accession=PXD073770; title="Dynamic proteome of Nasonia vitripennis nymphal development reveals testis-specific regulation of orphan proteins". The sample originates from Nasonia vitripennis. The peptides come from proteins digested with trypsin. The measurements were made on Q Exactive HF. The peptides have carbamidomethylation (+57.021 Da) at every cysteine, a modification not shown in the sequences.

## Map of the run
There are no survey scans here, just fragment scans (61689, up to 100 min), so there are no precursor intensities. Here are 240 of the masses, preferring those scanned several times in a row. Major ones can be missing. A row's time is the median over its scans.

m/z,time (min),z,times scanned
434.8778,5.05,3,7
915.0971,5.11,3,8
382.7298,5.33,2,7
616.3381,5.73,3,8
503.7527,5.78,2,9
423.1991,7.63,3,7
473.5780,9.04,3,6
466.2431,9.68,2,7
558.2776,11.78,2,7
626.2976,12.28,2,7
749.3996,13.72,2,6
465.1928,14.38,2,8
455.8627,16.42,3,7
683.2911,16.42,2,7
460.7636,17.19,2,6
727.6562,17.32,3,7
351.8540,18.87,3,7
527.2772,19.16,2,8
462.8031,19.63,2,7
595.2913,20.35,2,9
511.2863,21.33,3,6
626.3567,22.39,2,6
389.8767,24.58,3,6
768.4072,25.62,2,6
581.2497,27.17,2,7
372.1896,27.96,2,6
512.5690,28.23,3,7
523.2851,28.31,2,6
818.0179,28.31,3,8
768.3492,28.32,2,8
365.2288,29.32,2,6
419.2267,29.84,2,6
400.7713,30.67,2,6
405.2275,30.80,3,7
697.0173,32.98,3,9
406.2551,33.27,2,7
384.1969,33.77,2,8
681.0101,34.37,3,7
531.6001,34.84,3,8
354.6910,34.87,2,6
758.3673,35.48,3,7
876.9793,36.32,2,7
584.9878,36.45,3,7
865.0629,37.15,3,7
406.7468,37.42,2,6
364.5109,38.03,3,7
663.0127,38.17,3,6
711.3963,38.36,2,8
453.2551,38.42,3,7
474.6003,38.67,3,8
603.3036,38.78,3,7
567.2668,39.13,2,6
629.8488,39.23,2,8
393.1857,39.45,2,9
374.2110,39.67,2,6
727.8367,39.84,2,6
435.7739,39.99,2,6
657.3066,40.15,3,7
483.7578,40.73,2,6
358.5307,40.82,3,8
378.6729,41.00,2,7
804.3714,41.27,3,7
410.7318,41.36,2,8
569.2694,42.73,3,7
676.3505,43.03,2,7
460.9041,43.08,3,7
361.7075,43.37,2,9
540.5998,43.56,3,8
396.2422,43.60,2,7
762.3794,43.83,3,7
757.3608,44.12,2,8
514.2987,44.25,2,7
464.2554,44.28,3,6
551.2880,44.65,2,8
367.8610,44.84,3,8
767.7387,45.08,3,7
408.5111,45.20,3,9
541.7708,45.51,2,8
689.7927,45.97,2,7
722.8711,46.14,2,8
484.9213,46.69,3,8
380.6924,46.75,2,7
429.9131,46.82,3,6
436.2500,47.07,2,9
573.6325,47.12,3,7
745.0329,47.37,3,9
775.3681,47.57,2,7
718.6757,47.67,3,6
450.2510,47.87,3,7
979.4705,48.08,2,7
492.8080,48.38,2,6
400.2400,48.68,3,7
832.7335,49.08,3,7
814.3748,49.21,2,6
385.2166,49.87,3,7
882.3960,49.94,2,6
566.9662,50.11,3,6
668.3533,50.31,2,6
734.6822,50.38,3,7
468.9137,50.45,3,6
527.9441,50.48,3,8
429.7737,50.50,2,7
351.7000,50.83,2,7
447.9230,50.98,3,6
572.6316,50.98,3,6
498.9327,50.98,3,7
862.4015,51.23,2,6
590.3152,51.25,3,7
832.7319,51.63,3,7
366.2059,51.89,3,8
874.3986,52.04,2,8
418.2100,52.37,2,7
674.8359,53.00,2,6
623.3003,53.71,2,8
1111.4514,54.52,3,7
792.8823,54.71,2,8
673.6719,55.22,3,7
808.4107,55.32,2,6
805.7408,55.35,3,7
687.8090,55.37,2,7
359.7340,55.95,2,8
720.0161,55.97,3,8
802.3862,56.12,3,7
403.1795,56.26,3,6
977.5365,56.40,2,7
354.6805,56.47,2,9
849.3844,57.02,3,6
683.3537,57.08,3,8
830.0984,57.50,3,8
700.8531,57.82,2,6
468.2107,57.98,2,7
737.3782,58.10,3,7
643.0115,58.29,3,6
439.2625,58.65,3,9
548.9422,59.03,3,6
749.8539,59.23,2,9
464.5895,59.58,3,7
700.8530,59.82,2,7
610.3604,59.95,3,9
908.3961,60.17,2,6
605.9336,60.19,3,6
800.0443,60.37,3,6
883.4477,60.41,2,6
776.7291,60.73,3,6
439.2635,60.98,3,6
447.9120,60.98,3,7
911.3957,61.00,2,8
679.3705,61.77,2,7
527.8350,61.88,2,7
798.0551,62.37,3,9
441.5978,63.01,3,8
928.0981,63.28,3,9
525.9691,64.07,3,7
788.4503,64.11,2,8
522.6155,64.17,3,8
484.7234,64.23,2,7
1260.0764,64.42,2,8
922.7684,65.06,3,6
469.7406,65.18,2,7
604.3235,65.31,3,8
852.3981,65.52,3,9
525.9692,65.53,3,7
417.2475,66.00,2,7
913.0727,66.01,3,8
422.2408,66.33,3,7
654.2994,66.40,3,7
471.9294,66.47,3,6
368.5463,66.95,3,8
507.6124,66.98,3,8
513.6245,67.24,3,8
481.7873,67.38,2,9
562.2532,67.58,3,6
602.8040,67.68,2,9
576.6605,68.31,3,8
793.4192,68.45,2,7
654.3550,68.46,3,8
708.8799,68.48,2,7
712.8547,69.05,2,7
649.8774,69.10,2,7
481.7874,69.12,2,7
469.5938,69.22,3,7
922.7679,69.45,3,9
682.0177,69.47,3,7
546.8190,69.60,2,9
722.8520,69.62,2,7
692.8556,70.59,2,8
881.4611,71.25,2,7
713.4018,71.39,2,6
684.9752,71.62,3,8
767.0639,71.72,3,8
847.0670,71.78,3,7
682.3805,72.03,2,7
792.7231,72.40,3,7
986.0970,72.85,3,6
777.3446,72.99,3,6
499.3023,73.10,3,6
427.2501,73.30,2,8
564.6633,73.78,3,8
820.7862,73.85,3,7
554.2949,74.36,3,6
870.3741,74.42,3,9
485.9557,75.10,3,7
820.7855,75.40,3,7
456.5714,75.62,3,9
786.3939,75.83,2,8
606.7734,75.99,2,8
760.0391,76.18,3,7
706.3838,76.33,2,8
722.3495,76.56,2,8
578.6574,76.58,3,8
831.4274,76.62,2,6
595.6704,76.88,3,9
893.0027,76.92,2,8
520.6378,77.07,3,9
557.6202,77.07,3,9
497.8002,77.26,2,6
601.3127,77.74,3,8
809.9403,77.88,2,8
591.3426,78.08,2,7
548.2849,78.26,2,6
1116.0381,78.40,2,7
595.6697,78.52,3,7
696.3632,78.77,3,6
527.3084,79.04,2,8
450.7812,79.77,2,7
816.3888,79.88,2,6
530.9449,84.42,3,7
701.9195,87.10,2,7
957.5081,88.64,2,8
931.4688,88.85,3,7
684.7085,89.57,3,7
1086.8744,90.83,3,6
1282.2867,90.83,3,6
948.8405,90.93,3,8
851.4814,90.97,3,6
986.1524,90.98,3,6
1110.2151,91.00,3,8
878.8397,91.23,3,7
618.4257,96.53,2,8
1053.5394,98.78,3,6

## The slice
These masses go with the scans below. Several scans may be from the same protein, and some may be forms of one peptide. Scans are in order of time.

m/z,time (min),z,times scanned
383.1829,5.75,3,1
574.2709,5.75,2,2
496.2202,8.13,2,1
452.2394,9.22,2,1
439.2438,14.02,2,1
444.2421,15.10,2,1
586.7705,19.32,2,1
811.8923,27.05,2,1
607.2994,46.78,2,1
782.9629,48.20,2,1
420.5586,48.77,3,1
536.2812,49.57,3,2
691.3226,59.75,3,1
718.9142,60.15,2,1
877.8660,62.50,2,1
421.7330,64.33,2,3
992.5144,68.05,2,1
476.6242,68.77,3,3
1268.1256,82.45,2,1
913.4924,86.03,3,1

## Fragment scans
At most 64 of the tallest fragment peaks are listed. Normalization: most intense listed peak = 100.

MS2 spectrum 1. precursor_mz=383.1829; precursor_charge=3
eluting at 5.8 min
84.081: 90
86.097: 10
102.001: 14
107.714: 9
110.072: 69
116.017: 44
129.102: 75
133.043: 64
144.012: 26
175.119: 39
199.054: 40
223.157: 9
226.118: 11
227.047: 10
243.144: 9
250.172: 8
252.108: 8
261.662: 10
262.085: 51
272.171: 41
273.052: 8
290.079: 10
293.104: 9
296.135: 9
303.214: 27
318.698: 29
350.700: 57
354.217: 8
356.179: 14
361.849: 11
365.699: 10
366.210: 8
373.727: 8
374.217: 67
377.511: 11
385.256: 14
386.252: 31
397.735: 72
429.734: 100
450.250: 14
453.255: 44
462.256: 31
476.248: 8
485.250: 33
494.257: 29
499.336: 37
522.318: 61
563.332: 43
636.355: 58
Assignments: 175.119 y1 +R, 303.214 y2 +K, 450.250 y3 +M[Oxidation], 563.332 y4 +L, 350.700 y5++ +H, 429.734 y7++ +SA, 494.257 y8++ +E, 290.079 b2 +CE, 293.104 b5++ +SAH, 386.252 y3-CH4SO, 499.336 y4-CH4SO, 318.698 y5-CH4SO++, 397.735 y7-CH4SO++, 462.256 y8-CH4SO++, 485.250 y8-H2O++, 133.043 a1, 262.085 a2, 361.849 precursor-CH4SO+++, 377.511 precursor-NH3+++, 296.135 int(SAH), 84.081 K-NH3 immonium, 86.097 L/I immonium, 110.072 H immonium
Best candidate: CESAHLM[Oxidation]KR
How sure: high
From: Large ribosomal subunit protein eL24 (100118205, A0A7M7IWY5)

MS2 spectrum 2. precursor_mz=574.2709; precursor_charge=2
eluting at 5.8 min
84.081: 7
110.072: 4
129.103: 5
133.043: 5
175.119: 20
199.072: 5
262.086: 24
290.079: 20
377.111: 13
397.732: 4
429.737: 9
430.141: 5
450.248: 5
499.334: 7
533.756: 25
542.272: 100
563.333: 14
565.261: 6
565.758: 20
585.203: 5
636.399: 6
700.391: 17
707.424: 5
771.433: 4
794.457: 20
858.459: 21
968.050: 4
Same neutral mass as scan 1, in a different charge state and at about the same time. Shared peaks include scan 1's b2, y1, y3, y4 and y7++.
Assignments: 175.119 y1 +R, 450.248 y3 +M[Oxidation]K, 563.333 y4 +L, 700.391 y5 +H, 771.433 y6 +A, 858.459 y7 +S, 429.737 y7++, 290.079 b2 +CE, 377.111 b3 +S, 585.203 b5 +AH, 499.334 y4-CH4SO, 707.424 y6-CH4SO, 794.457 y7-CH4SO, 397.732 y7-CH4SO++, 430.141 b4-H2O, 133.043 a1, 262.086 a2, 542.272 precursor-CH4SO++, 565.261 precursor-H2O++, 565.758 precursor-NH3++, 84.081 K-NH3 immonium, 110.072 H immonium
Best candidate: CESAHLM[Oxidation]KR
How sure: high
From: Large ribosomal subunit protein eL24 (100118205, A0A7M7IWY5)

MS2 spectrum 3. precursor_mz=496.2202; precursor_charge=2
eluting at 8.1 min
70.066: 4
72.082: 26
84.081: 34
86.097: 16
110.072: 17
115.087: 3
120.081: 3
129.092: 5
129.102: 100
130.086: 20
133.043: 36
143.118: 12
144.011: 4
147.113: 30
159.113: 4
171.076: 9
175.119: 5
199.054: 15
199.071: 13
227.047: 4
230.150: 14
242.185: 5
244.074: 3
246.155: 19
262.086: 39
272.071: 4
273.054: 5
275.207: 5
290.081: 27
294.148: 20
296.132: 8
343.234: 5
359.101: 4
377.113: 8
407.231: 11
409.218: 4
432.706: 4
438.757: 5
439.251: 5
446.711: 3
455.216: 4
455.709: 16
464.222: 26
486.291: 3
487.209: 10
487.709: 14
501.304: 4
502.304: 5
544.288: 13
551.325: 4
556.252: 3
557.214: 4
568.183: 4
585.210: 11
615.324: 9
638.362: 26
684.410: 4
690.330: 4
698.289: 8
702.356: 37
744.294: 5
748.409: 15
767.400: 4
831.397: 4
Compared with scan 1, this peptide measures about 156.10 Da lighter. Recurring here: scan 1's b2. Shifted by that mass: that scan's y2 to 147.113 (y1 here), y3 to 294.148 (y2 here), y4 to 407.231 (y3 here).
Assignments: 147.113 y1 +K, 294.148 y2 +M[Oxidation], 407.231 y3 +L, 544.288 y4 +H, 615.324 y5 +A, 702.356 y6 +S, 831.397 y7 +E, 290.081 b2 +CE, 377.113 b3 +S, 585.210 b5 +AH, 698.289 b6 +L, 129.102 y1-H2O, 130.086 y1-NH3, 230.150 y2-CH4SO, 343.234 y3-CH4SO, 551.325 y5-CH4SO, 638.362 y6-CH4SO, 767.400 y7-CH4SO, 272.071 b2-H2O, 359.101 b3-H2O, 133.043 a1, 262.086 a2, 557.214 a5, 464.222 precursor-CH4SO++, 487.209 precursor-H2O++, 487.709 precursor-NH3++, 296.132 int(SAH), 409.218 int(SAHL), 84.081 K-NH3 immonium, 86.097 L/I immonium, 110.072 H immonium
Best candidate: CESAHLM[Oxidation]K
How sure: high
From: Large ribosomal subunit protein eL24 (100118205, A0A7M7IWY5)

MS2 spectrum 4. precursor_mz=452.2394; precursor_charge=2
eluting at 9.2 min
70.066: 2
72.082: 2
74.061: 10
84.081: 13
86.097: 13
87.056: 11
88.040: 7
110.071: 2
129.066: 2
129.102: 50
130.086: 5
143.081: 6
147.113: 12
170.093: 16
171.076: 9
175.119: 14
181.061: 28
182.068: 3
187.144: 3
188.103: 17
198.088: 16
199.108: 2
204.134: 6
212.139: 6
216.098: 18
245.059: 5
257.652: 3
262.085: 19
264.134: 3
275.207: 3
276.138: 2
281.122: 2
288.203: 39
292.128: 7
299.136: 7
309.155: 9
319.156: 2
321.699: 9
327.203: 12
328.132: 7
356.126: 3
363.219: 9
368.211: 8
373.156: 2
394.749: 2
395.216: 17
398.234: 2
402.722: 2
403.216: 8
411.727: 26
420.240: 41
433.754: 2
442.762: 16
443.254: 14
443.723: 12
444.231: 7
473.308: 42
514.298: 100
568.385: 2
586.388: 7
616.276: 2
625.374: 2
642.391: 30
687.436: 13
Assignments: 175.119 y1 +R, 288.203 y2 +I, 514.298 y4 +PE, 257.652 y4++, 642.391 y5 +K, 321.699 y5++, 395.216 y6++ +M[Oxidation], 262.085 b2 +NM[Oxidation], 616.276 b5 +KPE, 363.219 y6-CH4SO++, 198.088 b2-CH4SO, 245.059 b2-NH3, 373.156 b3-NH3, 87.056 a1, 420.240 precursor-CH4SO++, 443.723 precursor-NH3++, 70.066 P immonium, 84.081 K-NH3 immonium, 86.097 L/I immonium
Best candidate: NM[Oxidation]KPEIR
How sure: high
From: Large ribosomal subunit protein eL24 (100118205, A0A7M7IWY5)

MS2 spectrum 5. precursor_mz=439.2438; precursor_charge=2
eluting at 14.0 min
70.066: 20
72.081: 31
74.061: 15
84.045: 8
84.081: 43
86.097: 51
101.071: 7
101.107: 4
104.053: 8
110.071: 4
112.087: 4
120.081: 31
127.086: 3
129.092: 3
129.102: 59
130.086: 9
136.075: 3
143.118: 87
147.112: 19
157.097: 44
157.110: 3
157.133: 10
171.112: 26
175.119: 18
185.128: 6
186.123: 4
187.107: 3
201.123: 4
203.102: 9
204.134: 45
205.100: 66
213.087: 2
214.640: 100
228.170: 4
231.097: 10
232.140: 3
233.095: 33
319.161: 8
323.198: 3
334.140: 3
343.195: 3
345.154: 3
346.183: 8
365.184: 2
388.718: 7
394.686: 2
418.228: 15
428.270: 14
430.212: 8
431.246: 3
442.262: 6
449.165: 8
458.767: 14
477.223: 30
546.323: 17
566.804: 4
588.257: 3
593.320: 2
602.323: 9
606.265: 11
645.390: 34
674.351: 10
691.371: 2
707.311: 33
Assignments: 147.112 y1 +K, 204.134 y2 +G, 319.161 y3 +D, 418.228 y4 +V, 546.323 y5 +K, 645.390 y6 +V, 323.198 y6++, 388.718 y7++ +M, 233.095 b2 +TM, 674.351 b6, 129.102 y1-H2O, 130.086 y1-NH3, 186.123 y2-H2O, 187.107 y2-NH3, 74.061 a1, 205.100 a2, 343.195 int(KVD), 442.262 int(VKVD), 72.081 V immonium, 84.081 K-NH3 immonium, 101.107 K immonium, 104.053 M immonium
Best candidate: TMVKVDGK
How sure: high
From: Large ribosomal subunit protein eL24 (100118205, A0A7M7IWY5)
Probably co-isolated: AVTEMNGR (2+), giving 171.112 b2, 175.119 y1, 232.140 y2, 346.183 y3, 477.223 y4, 606.265 y5, 707.311 y6

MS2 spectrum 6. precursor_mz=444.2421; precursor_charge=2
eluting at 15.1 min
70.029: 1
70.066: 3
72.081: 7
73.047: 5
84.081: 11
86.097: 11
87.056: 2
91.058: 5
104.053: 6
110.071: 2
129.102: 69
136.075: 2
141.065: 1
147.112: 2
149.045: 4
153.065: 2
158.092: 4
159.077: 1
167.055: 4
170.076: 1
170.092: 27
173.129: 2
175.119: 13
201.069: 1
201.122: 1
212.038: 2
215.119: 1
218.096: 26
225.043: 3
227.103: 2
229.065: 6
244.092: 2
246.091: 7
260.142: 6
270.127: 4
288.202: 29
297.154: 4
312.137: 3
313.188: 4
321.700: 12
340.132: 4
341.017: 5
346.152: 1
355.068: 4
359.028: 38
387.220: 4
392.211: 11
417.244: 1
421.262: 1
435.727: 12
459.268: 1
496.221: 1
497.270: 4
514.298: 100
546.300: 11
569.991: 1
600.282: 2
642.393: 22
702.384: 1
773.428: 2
Against scan 4, this peptide measures about 15.99 Da lighter. Shared peaks include scan 4's y1, y2, y4, y5 and y5++. Moved by the same mass, divided by the ion's charge: that scan's b2 to 246.091, b5 to 600.282, y6++ to 387.220.
Assignments: 175.119 y1 +R, 288.202 y2 +I, 417.244 y3 +E, 514.298 y4 +P, 642.393 y5 +K, 321.700 y5++, 773.428 y6 +M, 387.220 y6++, 246.091 b2 +NM, 600.282 b5 +KPE, 158.092 y1-NH3, 497.270 y4-NH3, 313.188 y5-NH3++, 229.065 b2-NH3, 87.056 a1, 218.096 a2, 435.727 precursor-NH3++, 227.103 int(PE), 260.142 int(MK), 70.066 P immonium, 84.081 K-NH3 immonium, 86.097 L/I immonium, 104.053 M immonium
Best candidate: NMKPEIR
How sure: high
From: Large ribosomal subunit protein eL24 (100118205, A0A7M7IWY5)
Probably co-isolated: ADGVSAVNR (2+), giving 244.092 b3, 459.268 y4, 546.300 y5, 702.384 y7

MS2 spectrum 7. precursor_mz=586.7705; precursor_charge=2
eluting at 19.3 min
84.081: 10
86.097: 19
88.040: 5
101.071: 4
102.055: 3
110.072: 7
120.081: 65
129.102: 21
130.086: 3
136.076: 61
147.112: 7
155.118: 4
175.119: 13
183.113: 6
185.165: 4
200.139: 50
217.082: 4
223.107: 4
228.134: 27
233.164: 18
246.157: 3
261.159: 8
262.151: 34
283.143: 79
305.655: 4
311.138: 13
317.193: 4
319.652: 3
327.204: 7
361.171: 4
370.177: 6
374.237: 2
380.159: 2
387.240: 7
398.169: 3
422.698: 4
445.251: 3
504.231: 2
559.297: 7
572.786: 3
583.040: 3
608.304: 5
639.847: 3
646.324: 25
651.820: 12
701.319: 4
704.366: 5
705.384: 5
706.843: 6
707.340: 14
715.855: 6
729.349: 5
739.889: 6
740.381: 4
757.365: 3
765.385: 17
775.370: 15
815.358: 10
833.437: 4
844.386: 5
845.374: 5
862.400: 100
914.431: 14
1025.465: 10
Assignments: 175.119 y1 +R, 246.157 y2 +A, 317.193 y3 +A, 445.251 y4 +Q, 559.297 y5 +N, 646.324 y6 +S, 775.370 y7 +E, 862.400 y8 +S, 1025.465 y9 +Y, 311.138 b2 +FY, 398.169 b3 +S, 757.365 y7-H2O, 844.386 y8-H2O, 845.374 y8-NH3, 422.698 y8-H2O++, 504.231 y9-H2O++, 380.159 b3-H2O, 283.143 a2, 370.177 a3, 217.082 int(SE), 101.071 Q immonium, 102.055 E immonium, 120.081 F immonium, 136.076 Y immonium
Best candidate: FYSESNQAAR
How sure: high
From: Glutathione synthetase (100119189, A0A7M7QND2)

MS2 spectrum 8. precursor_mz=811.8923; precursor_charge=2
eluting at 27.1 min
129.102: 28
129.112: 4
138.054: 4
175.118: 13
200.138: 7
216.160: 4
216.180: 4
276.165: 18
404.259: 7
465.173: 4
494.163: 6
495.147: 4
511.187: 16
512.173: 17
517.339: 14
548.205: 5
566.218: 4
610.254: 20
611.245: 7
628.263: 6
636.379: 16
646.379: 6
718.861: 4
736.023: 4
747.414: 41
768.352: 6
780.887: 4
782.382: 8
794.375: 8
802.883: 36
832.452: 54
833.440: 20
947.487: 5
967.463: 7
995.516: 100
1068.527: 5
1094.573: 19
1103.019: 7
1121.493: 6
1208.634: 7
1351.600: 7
Assignments: 175.118 y1 +R, 276.165 y2 +T, 404.259 y3 +K, 517.339 y4 +I, 646.379 y5 +E, 832.452 y7 +GE, 995.516 y8 +Y, 1094.573 y9 +V, 1208.634 y10 +N, 718.861 y13++ +GGN, 628.263 b7, 511.187 b6-H2O, 512.173 b6-NH3, 610.254 b7-H2O, 611.245 b7-NH3, 802.883 precursor-H2O++, 129.112 R immonium
Best candidate: EGGGNNVYGEEIKTR
How sure: high
From: Glutathione synthetase (100119189, A0A7M7QND2)

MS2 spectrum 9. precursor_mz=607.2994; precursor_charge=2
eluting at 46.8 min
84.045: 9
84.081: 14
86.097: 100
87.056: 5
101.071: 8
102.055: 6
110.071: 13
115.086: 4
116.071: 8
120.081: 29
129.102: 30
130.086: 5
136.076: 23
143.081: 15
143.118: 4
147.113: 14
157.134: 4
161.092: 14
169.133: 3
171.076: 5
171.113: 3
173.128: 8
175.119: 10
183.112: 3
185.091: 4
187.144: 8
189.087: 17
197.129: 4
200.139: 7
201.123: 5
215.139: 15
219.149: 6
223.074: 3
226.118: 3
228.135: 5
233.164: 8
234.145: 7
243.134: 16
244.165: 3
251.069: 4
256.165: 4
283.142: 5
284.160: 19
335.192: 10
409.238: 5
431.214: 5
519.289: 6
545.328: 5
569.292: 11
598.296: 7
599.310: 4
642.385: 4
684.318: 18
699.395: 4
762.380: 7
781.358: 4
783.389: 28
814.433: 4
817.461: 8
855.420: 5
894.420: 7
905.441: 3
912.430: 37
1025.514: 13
Assignments: 147.113 y1 +K, 234.145 y2 +S, 335.192 y3 +T, 569.292 y5 +SF, 684.318 y6 +D, 783.389 y7 +V, 912.430 y8 +E, 1025.514 y9 +I, 189.087 b2 +ST, 431.214 b4 +IE, 129.102 y1-H2O, 130.086 y1-NH3, 894.420 y8-H2O, 171.076 b2-H2O, 284.160 b3-H2O, 161.092 a2, 598.296 precursor-H2O++, 187.144 int(TI-CO), 197.129 int(TI-H2O), 215.139 int(TI), 243.134 int(IE), 84.045 E-H2O immonium, 84.081 K-NH3 immonium, 86.097 L/I immonium, 102.055 E immonium, 120.081 F immonium
Best candidate: STIEVDSFTSK
How sure: high
From: Glutathione synthetase (100119189, A0A7M7QND2)
Probably co-isolated: VFTREEIEDGPPLSTK (3+), giving 545.328 y5, 642.385 y6, 762.380 b6, 814.433 y8

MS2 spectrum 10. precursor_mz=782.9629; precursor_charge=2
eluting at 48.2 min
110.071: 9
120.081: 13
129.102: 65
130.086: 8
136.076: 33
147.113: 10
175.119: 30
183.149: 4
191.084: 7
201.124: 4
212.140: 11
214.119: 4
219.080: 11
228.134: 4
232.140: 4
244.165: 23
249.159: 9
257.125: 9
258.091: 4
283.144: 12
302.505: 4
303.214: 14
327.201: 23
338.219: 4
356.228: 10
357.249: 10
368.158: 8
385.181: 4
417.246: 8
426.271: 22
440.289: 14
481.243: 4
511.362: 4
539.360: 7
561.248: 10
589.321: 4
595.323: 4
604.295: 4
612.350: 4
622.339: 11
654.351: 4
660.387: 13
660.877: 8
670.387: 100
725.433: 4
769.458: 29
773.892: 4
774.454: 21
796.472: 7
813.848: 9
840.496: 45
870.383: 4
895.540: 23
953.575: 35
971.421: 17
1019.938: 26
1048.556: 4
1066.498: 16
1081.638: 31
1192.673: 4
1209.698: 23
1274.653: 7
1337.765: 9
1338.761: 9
Assignments: 175.119 y1 +R, 417.246 y3 +LE, 670.387 y6 +PGV, 769.458 y7 +V, 840.496 y8 +A, 953.575 y9 +L, 1081.638 y10 +Q, 1209.698 y11 +Q, 1337.765 y12 +Q, 356.228 b3 +KVQ, 612.350 b5 +QQ, 725.433 b6 +L, 796.472 b7 +A, 895.540 b8 +V, 1192.673 y11-NH3, 660.387 y12-H2O++, 660.877 y12-NH3++, 338.219 b3-H2O, 595.323 b5-NH3, 774.454 precursor-NH3++, 228.134 int(VQ), 257.125 int(QQ), 385.181 int(QQQ), 1338.761 y12 isotope
Best candidate: KVQQQLAVPGVLER
How sure: high
From: Glutathione synthetase (100119189, A0A7M7QND2)

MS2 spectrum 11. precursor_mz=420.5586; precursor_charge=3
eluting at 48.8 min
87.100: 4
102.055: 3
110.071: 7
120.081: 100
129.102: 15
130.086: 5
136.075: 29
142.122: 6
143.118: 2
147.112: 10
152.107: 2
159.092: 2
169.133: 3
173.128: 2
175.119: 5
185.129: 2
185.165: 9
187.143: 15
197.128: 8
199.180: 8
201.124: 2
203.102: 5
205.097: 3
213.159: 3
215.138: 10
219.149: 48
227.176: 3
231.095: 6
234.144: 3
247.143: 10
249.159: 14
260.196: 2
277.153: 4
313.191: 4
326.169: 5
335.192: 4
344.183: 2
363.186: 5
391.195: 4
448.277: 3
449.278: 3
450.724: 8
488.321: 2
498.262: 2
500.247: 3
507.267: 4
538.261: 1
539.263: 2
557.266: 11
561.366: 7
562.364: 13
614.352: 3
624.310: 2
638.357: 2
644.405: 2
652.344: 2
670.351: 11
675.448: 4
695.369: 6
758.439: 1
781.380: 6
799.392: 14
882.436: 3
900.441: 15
Assignments: 147.112 y1 +K, 363.186 y3 +TD, 500.247 y4 +H, 557.266 y5 +G, 670.351 y6 +L, 799.392 y7 +E, 900.441 y8 +T, 450.724 y8++, 507.267 y9++ +L, 247.143 b2 +FV, 129.102 y1-H2O, 130.086 y1-NH3, 652.344 y6-H2O, 781.380 y7-H2O, 391.195 y7-H2O++, 882.436 y8-H2O, 498.262 y9-H2O++, 219.149 a2, 185.165 int(VL-CO), 187.143 int(LT-CO), 197.128 int(LT-H2O), 203.102 int(TE-CO), 213.159 int(VL), 215.138 int(LT), 231.095 int(TE), 326.169 int(LTE-H2O), 344.183 int(LTE), 102.055 E immonium, 110.071 H immonium, 120.081 F immonium
Best candidate: FVLTELGHTDK
How sure: high
From: Glutathione synthetase (100119189, A0A7M7QND2)

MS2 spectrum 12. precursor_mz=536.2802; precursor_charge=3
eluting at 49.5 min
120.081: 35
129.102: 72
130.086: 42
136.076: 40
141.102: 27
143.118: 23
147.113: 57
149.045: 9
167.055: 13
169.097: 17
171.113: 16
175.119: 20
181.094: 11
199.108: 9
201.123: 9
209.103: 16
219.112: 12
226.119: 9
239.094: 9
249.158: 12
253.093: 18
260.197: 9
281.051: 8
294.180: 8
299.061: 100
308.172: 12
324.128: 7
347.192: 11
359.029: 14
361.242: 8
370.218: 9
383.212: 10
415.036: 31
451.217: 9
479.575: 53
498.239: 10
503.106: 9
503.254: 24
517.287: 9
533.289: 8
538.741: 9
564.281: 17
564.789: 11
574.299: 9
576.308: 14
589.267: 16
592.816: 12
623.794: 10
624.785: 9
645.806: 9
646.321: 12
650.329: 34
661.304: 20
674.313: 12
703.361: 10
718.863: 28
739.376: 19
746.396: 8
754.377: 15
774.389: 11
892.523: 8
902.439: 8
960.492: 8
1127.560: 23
Assignments: 147.113 y1 +K, 260.197 y2 +L, 361.242 y3 +T, 892.523 y7, 592.816 y9++ +YE, 650.329 y10++ +D, 718.863 y11++ +H, 479.575 y11+++, 754.377 y12++ +A, 503.254 y12+++, 171.113 b2 +VA, 308.172 b3 +H, 623.794 b10++, 674.313 b11++ +T, 129.102 y1-H2O, 130.086 y1-NH3, 143.118 a2, 324.128 int(AHD), 120.081 F immonium, 136.076 Y immonium
Best candidate: VAHDYEFLRDTLK
How sure: high
From: Glutathione synthetase (100119189, A0A7M7QND2)
Probably co-isolated: APPTLPQQLYDAHR (3+), giving 169.097 b2, 175.119 y1, 383.212 y3, 498.239 y4, 661.304 y5, 774.389 y6, 902.439 y7, 1127.560 y9

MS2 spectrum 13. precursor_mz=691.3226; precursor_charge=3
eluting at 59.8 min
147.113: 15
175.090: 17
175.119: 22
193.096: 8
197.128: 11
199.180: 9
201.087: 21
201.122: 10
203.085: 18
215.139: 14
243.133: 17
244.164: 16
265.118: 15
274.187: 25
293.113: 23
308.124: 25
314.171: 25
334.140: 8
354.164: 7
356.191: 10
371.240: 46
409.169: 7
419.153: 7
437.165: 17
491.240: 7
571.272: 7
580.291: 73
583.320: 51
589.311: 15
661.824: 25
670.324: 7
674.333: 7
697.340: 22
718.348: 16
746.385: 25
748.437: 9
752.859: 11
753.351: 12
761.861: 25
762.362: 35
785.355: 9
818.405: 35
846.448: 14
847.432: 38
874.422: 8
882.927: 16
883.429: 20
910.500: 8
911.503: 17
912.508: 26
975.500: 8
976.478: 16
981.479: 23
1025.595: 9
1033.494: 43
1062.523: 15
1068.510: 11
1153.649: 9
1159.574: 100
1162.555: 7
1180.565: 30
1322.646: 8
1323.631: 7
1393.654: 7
Assignments: 175.119 y1 +R, 274.187 y2 +V, 589.311 y4 +WE, 718.348 y5 +E, 846.448 y6 +K, 975.500 y7 +E, 1062.523 y8 +S, 1159.574 y9 +P, 580.291 y9++, 1322.646 y10 +Y, 661.824 y10++, 697.340 y11++ +A, 761.861 y12++ +E, 818.405 y13++ +L, 882.927 y14++ +E, 308.124 b3 +SGY, 437.165 b4 +E, 752.859 y12-H2O++, 753.351 y12-NH3++, 874.422 y14-NH3++, 419.153 b4-H2O, 409.169 a4, 201.087 int(EA), 215.139 int(EL-CO), 243.133 int(EL), 265.118 int(YE-CO), 293.113 int(YE), 314.171 int(LEA), 571.272 int(PSEKE), 762.362 y12++ isotope, 883.429 y14++ isotope
Best candidate: SGYELEAYPSEKEWEVR
How sure: high
From: Glutathione synthetase (100119189, A0A7M7QND2)
Probably co-isolated: AMFGETYPDPVR (2+), giving 203.085 b2, 371.240 y3, 583.320 y5, 746.385 y6, 847.432 y7, 976.478 y8, 1033.494 y9, 1180.565 y10

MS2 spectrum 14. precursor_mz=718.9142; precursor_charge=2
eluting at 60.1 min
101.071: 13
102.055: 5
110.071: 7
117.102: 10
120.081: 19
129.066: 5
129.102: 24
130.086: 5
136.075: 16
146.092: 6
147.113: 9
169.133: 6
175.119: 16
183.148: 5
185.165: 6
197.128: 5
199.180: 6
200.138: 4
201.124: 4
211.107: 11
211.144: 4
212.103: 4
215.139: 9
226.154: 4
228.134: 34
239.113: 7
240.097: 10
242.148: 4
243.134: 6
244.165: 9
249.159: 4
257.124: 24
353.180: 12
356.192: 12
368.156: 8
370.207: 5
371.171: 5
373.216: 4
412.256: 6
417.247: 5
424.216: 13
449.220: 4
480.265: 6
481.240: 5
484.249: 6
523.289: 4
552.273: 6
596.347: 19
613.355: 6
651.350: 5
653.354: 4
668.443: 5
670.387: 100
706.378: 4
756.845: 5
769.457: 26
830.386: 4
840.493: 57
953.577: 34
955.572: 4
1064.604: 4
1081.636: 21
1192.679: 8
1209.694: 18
Relative to scan 10, the neutral mass is about 128.10 Da lighter. The peaks in common include scan 10's y1, y3, y6, y7, y8, y9, y10 and y11. Shifted by that mass: scan 10's b3 to 228.134 (b2 here), b5 to 484.249 (b4 here).
Assignments: 175.119 y1 +R, 417.247 y3 +LE, 670.387 y6 +PGV, 769.457 y7 +V, 840.493 y8 +A, 953.577 y9 +L, 1081.636 y10 +Q, 1209.694 y11 +Q, 228.134 b2 +VQ, 356.192 b3 +Q, 484.249 b4 +Q, 653.354 y6-NH3, 1064.604 y10-NH3, 596.347 y11-H2O++, 211.107 b2-NH3, 651.350 b6-NH3, 200.138 a2, 169.133 int(VP-CO), 197.128 int(VP), 215.139 int(LE-CO), 242.148 int(QL), 243.134 int(LE), 257.124 int(QQ), 370.207 int(QQL), 412.256 int(QLAV), 101.071 Q immonium, 102.055 E immonium
Best candidate: VQQQLAVPGVLER
How sure: high
From: Glutathione synthetase (100119189, A0A7M7QND2)

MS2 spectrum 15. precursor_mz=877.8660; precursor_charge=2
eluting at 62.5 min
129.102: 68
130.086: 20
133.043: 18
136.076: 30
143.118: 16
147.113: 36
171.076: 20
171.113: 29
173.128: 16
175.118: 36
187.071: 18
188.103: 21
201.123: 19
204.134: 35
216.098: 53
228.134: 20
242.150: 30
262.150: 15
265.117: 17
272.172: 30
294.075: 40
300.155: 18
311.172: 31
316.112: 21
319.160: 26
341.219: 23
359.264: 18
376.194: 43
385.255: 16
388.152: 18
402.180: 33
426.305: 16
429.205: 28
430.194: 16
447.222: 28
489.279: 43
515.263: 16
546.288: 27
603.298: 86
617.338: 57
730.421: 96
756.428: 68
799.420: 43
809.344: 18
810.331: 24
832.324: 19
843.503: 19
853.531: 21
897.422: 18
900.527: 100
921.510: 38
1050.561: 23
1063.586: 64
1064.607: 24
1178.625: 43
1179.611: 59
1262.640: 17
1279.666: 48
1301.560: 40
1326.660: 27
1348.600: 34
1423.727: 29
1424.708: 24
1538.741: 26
Assignments: none made
Best candidate: unidentified
Part of the spectrum fits: NTDGSTDYGILQINSR (2+), giving 175.118 y1, 216.098 b2, 262.150 y2, 376.194 y3, 489.279 y4, 617.338 y5, 730.421 y6, 843.503 y7, 900.527 y8, 1063.586 y9, 1279.666 y11, 1423.727 y13, 1538.741 y14

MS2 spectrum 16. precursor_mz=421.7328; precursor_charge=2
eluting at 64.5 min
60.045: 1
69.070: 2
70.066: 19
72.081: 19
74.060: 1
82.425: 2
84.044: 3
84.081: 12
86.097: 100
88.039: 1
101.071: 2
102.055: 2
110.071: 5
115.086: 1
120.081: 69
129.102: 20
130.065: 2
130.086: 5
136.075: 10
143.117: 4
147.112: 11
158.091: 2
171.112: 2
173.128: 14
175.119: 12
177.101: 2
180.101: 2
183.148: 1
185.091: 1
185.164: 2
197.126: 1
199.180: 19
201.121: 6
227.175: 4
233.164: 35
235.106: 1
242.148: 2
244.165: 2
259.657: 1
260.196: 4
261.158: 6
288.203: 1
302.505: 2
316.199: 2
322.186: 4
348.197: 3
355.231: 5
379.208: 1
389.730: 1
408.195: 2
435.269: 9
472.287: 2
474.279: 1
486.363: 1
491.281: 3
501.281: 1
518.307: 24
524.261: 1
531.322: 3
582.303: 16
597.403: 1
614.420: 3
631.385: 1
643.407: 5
Assignments: none made
Best candidate: unknown

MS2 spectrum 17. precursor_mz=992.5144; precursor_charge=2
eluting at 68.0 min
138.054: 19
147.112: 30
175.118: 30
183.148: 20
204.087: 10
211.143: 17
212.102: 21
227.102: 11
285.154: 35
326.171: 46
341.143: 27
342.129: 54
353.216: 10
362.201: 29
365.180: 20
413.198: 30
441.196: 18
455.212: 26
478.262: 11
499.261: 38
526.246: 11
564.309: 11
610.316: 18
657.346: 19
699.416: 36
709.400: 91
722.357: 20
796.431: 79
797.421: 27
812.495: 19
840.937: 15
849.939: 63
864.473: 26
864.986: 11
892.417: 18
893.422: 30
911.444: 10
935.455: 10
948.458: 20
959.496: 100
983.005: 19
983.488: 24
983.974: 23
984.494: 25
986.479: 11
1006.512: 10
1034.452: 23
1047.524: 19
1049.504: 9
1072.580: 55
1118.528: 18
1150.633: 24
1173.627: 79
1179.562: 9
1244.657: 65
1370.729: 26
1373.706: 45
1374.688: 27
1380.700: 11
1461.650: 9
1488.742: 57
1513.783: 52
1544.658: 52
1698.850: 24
Assignments: none made
Best candidate: not identified
Part of the spectrum fits: IGNPLDEATLYSPLHSQK (2+), giving 147.112 y1, 285.154 b3, 362.201 y3, 499.261 y4, 610.316 b6, 709.400 y6, 796.431 y7, 911.444 b9, 959.496 y8, 1072.580 y9, 1173.627 y10, 1244.657 y11, 1373.706 y12, 1488.742 y13

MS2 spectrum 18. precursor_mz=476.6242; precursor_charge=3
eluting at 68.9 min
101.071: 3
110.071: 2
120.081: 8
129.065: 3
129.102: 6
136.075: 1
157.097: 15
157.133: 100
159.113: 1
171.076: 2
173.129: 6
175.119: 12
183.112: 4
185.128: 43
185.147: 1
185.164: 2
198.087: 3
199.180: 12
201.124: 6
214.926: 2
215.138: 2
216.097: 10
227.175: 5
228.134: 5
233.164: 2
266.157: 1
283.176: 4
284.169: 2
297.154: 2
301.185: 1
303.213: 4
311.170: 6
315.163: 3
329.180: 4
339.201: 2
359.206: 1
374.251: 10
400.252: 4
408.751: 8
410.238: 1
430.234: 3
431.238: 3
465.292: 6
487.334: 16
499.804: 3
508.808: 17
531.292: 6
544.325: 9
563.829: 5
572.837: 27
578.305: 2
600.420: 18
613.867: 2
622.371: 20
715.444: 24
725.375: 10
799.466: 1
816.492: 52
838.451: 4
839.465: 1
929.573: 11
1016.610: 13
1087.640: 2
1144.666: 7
Assignments: 175.119 y1 +R, 303.213 y2 +K, 374.251 y3 +A, 487.334 y4 +L, 600.420 y5 +I, 715.444 y6 +D, 816.492 y7 +T, 408.751 y7++, 929.573 y8 +L, 465.292 y8++, 1016.610 y9 +S, 508.808 y9++, 1087.640 y10 +A, 544.325 y10++, 1144.666 y11 +G, 572.837 y11++, 622.371 y12++ +V, 185.128 b2 +AI, 799.466 y7-NH3, 499.804 y9-H2O++, 563.829 y11-H2O++, 157.133 a2, 101.071 int(GA-CO), 129.065 int(GA), 129.102 int(VG-CO), 157.097 int(VG), 173.129 int(SL-CO), 183.112 int(SL-H2O), 198.087 int(GAS-H2O), 199.180 int(IL-CO), 201.124 int(SL), 215.138 int(LT), 216.097 int(GAS), 227.175 int(IL), 228.134 int(VGA), 315.163 int(VGAS), 329.180 int(GASL)
Best candidate: AIVGASLTDILAKR
How sure: high
From: Large ribosomal subunit protein eL24 (100118205, A0A7M7IWY5)

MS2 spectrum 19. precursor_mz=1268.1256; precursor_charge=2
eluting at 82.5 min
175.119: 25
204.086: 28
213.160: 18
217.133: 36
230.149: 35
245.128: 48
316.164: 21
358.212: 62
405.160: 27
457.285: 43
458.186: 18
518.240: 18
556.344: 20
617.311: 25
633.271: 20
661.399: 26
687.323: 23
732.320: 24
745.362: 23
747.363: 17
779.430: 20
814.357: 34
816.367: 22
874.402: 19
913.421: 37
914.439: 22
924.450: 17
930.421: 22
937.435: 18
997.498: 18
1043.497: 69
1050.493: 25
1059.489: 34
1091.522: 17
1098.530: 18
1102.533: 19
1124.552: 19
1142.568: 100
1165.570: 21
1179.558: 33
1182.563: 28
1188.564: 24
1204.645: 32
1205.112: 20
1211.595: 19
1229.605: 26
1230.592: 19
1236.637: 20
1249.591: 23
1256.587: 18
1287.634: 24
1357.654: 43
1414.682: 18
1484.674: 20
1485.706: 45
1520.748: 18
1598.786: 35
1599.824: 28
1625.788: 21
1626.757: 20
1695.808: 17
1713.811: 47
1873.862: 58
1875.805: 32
Assignments: 661.399 y6, 230.149 b2 +TK, 687.323 b7, 816.367 b8 +E, 930.421 b10 +GG, 1043.497 b11 +I, 1142.568 b12 +V, 1229.605 b13 +S, 1357.654 b15 +GA, 1414.682 b16 +G, 1485.706 b17 +A, 1598.786 b18 +L, 1713.811 b19 +D, 1873.862 b20 +C, 937.435 b20++, 1059.489 b22++ +PF, 1165.570 b24++ +LV, 1287.634 y13-H2O, 1124.552 b12-H2O, 1211.595 b13-H2O, 1695.808 b19-H2O, 1050.493 b22-H2O++, 213.160 int(IV), 217.133 int(PF-CO), 245.128 int(PF), 358.212 int(PFL), 405.160 int(CPF), 458.186 int(PSSAD), 518.240 int(CPFL), 556.344 int(PFLVV)
Best candidate: TKPSSADEGGIVSGAGALDCPFLVVS isolated at M+1
How sure: high
From: Glutathione synthetase (100119189, A0A7M7QND2)

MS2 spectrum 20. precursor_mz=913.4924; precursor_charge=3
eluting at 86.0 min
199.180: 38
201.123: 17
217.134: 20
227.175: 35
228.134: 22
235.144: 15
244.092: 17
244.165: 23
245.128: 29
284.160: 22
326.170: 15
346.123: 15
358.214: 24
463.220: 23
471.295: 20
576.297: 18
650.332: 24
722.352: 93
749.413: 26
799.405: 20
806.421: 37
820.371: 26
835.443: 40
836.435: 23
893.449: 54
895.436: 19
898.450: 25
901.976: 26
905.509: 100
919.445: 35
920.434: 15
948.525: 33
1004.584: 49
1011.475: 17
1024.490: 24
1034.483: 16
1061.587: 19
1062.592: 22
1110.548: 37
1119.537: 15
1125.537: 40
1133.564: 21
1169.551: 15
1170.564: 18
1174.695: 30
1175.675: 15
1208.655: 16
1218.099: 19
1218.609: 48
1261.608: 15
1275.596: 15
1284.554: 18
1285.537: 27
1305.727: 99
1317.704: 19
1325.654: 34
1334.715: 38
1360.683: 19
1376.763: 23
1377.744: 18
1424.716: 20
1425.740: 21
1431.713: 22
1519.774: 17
Assignments: 244.165 y2 +PK, 722.352 y6, 835.443 y7 +L, 948.525 y8 +L, 1061.587 y9 +L, 1208.655 y10 +F, 1305.727 y11 +P, 1376.763 y12 +A, 1034.483 b9, 1133.564 b10 +V, 1261.608 b11 +Q, 1360.683 b12 +V, 1431.713 b13 +A, 358.214 int(PFL), 463.220 int(FSLD), 471.295 int(PFLL), 1062.592 y9 isotope
Best candidate: SKNNFSLDQVQVAPFLLLPSMYPK isolated at M+2
How sure: fairly high
From: Glutathione synthetase (100119189, A0A7M7QND2)

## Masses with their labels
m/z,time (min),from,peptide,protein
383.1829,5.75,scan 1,CESAHLM[Oxidation]KR,Large ribosomal subunit protein eL24 (A0A7M7IWY5)
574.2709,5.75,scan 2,CESAHLM[Oxidation]KR,Large ribosomal subunit protein eL24 (A0A7M7IWY5)
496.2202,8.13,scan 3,CESAHLM[Oxidation]K,Large ribosomal subunit protein eL24 (A0A7M7IWY5)
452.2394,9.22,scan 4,NM[Oxidation]KPEIR,Large ribosomal subunit protein eL24 (A0A7M7IWY5)
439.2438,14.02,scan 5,TMVKVDGK,Large ribosomal subunit protein eL24 (A0A7M7IWY5)
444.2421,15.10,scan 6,NMKPEIR,Large ribosomal subunit protein eL24 (A0A7M7IWY5)
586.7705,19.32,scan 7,FYSESNQAAR,Glutathione synthetase (A0A7M7QND2)
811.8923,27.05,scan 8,EGGGNNVYGEEIKTR,Glutathione synthetase (A0A7M7QND2)
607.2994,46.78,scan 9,STIEVDSFTSK,Glutathione synthetase (A0A7M7QND2)
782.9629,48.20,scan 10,KVQQQLAVPGVLER,Glutathione synthetase (A0A7M7QND2)
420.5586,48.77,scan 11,FVLTELGHTDK,Glutathione synthetase (A0A7M7QND2)
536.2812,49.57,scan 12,VAHDYEFLRDTLK,Glutathione synthetase (A0A7M7QND2)
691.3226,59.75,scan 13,SGYELEAYPSEKEWEVR,Glutathione synthetase (A0A7M7QND2)
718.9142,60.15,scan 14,VQQQLAVPGVLER,Glutathione synthetase (A0A7M7QND2)
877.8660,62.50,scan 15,unknown,-
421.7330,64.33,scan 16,unknown,-
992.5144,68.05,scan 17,unknown,-
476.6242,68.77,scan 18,AIVGASLTDILAKR,Large ribosomal subunit protein eL24 (A0A7M7IWY5)
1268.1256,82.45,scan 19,TKPSSADEGGIVSGAGALDCPFLVVS isolated at M+1,Glutathione synthetase (A0A7M7QND2)
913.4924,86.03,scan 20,SKNNFSLDQVQVAPFLLLPSMYPK isolated at M+2,Glutathione synthetase (A0A7M7QND2)

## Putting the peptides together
- Scans 1, 2, 3, 4, 5, 6 and 18: 5 peptides of Large ribosomal subunit protein eL24 (100118205, A0A7M7IWY5). These scans cover residues 20-27, 36-44 and 81-101 of its 154 residues.
- Scans 7, 8, 9, 10, 11, 12, 13, 14, 19 and 20: 10 peptides of Glutathione synthetase (100119189, A0A7M7QND2). These scans cover residues 39-62, 82-105, 166-176, 271-287, 310-333, 371-385 and 455-480 of its 480 residues.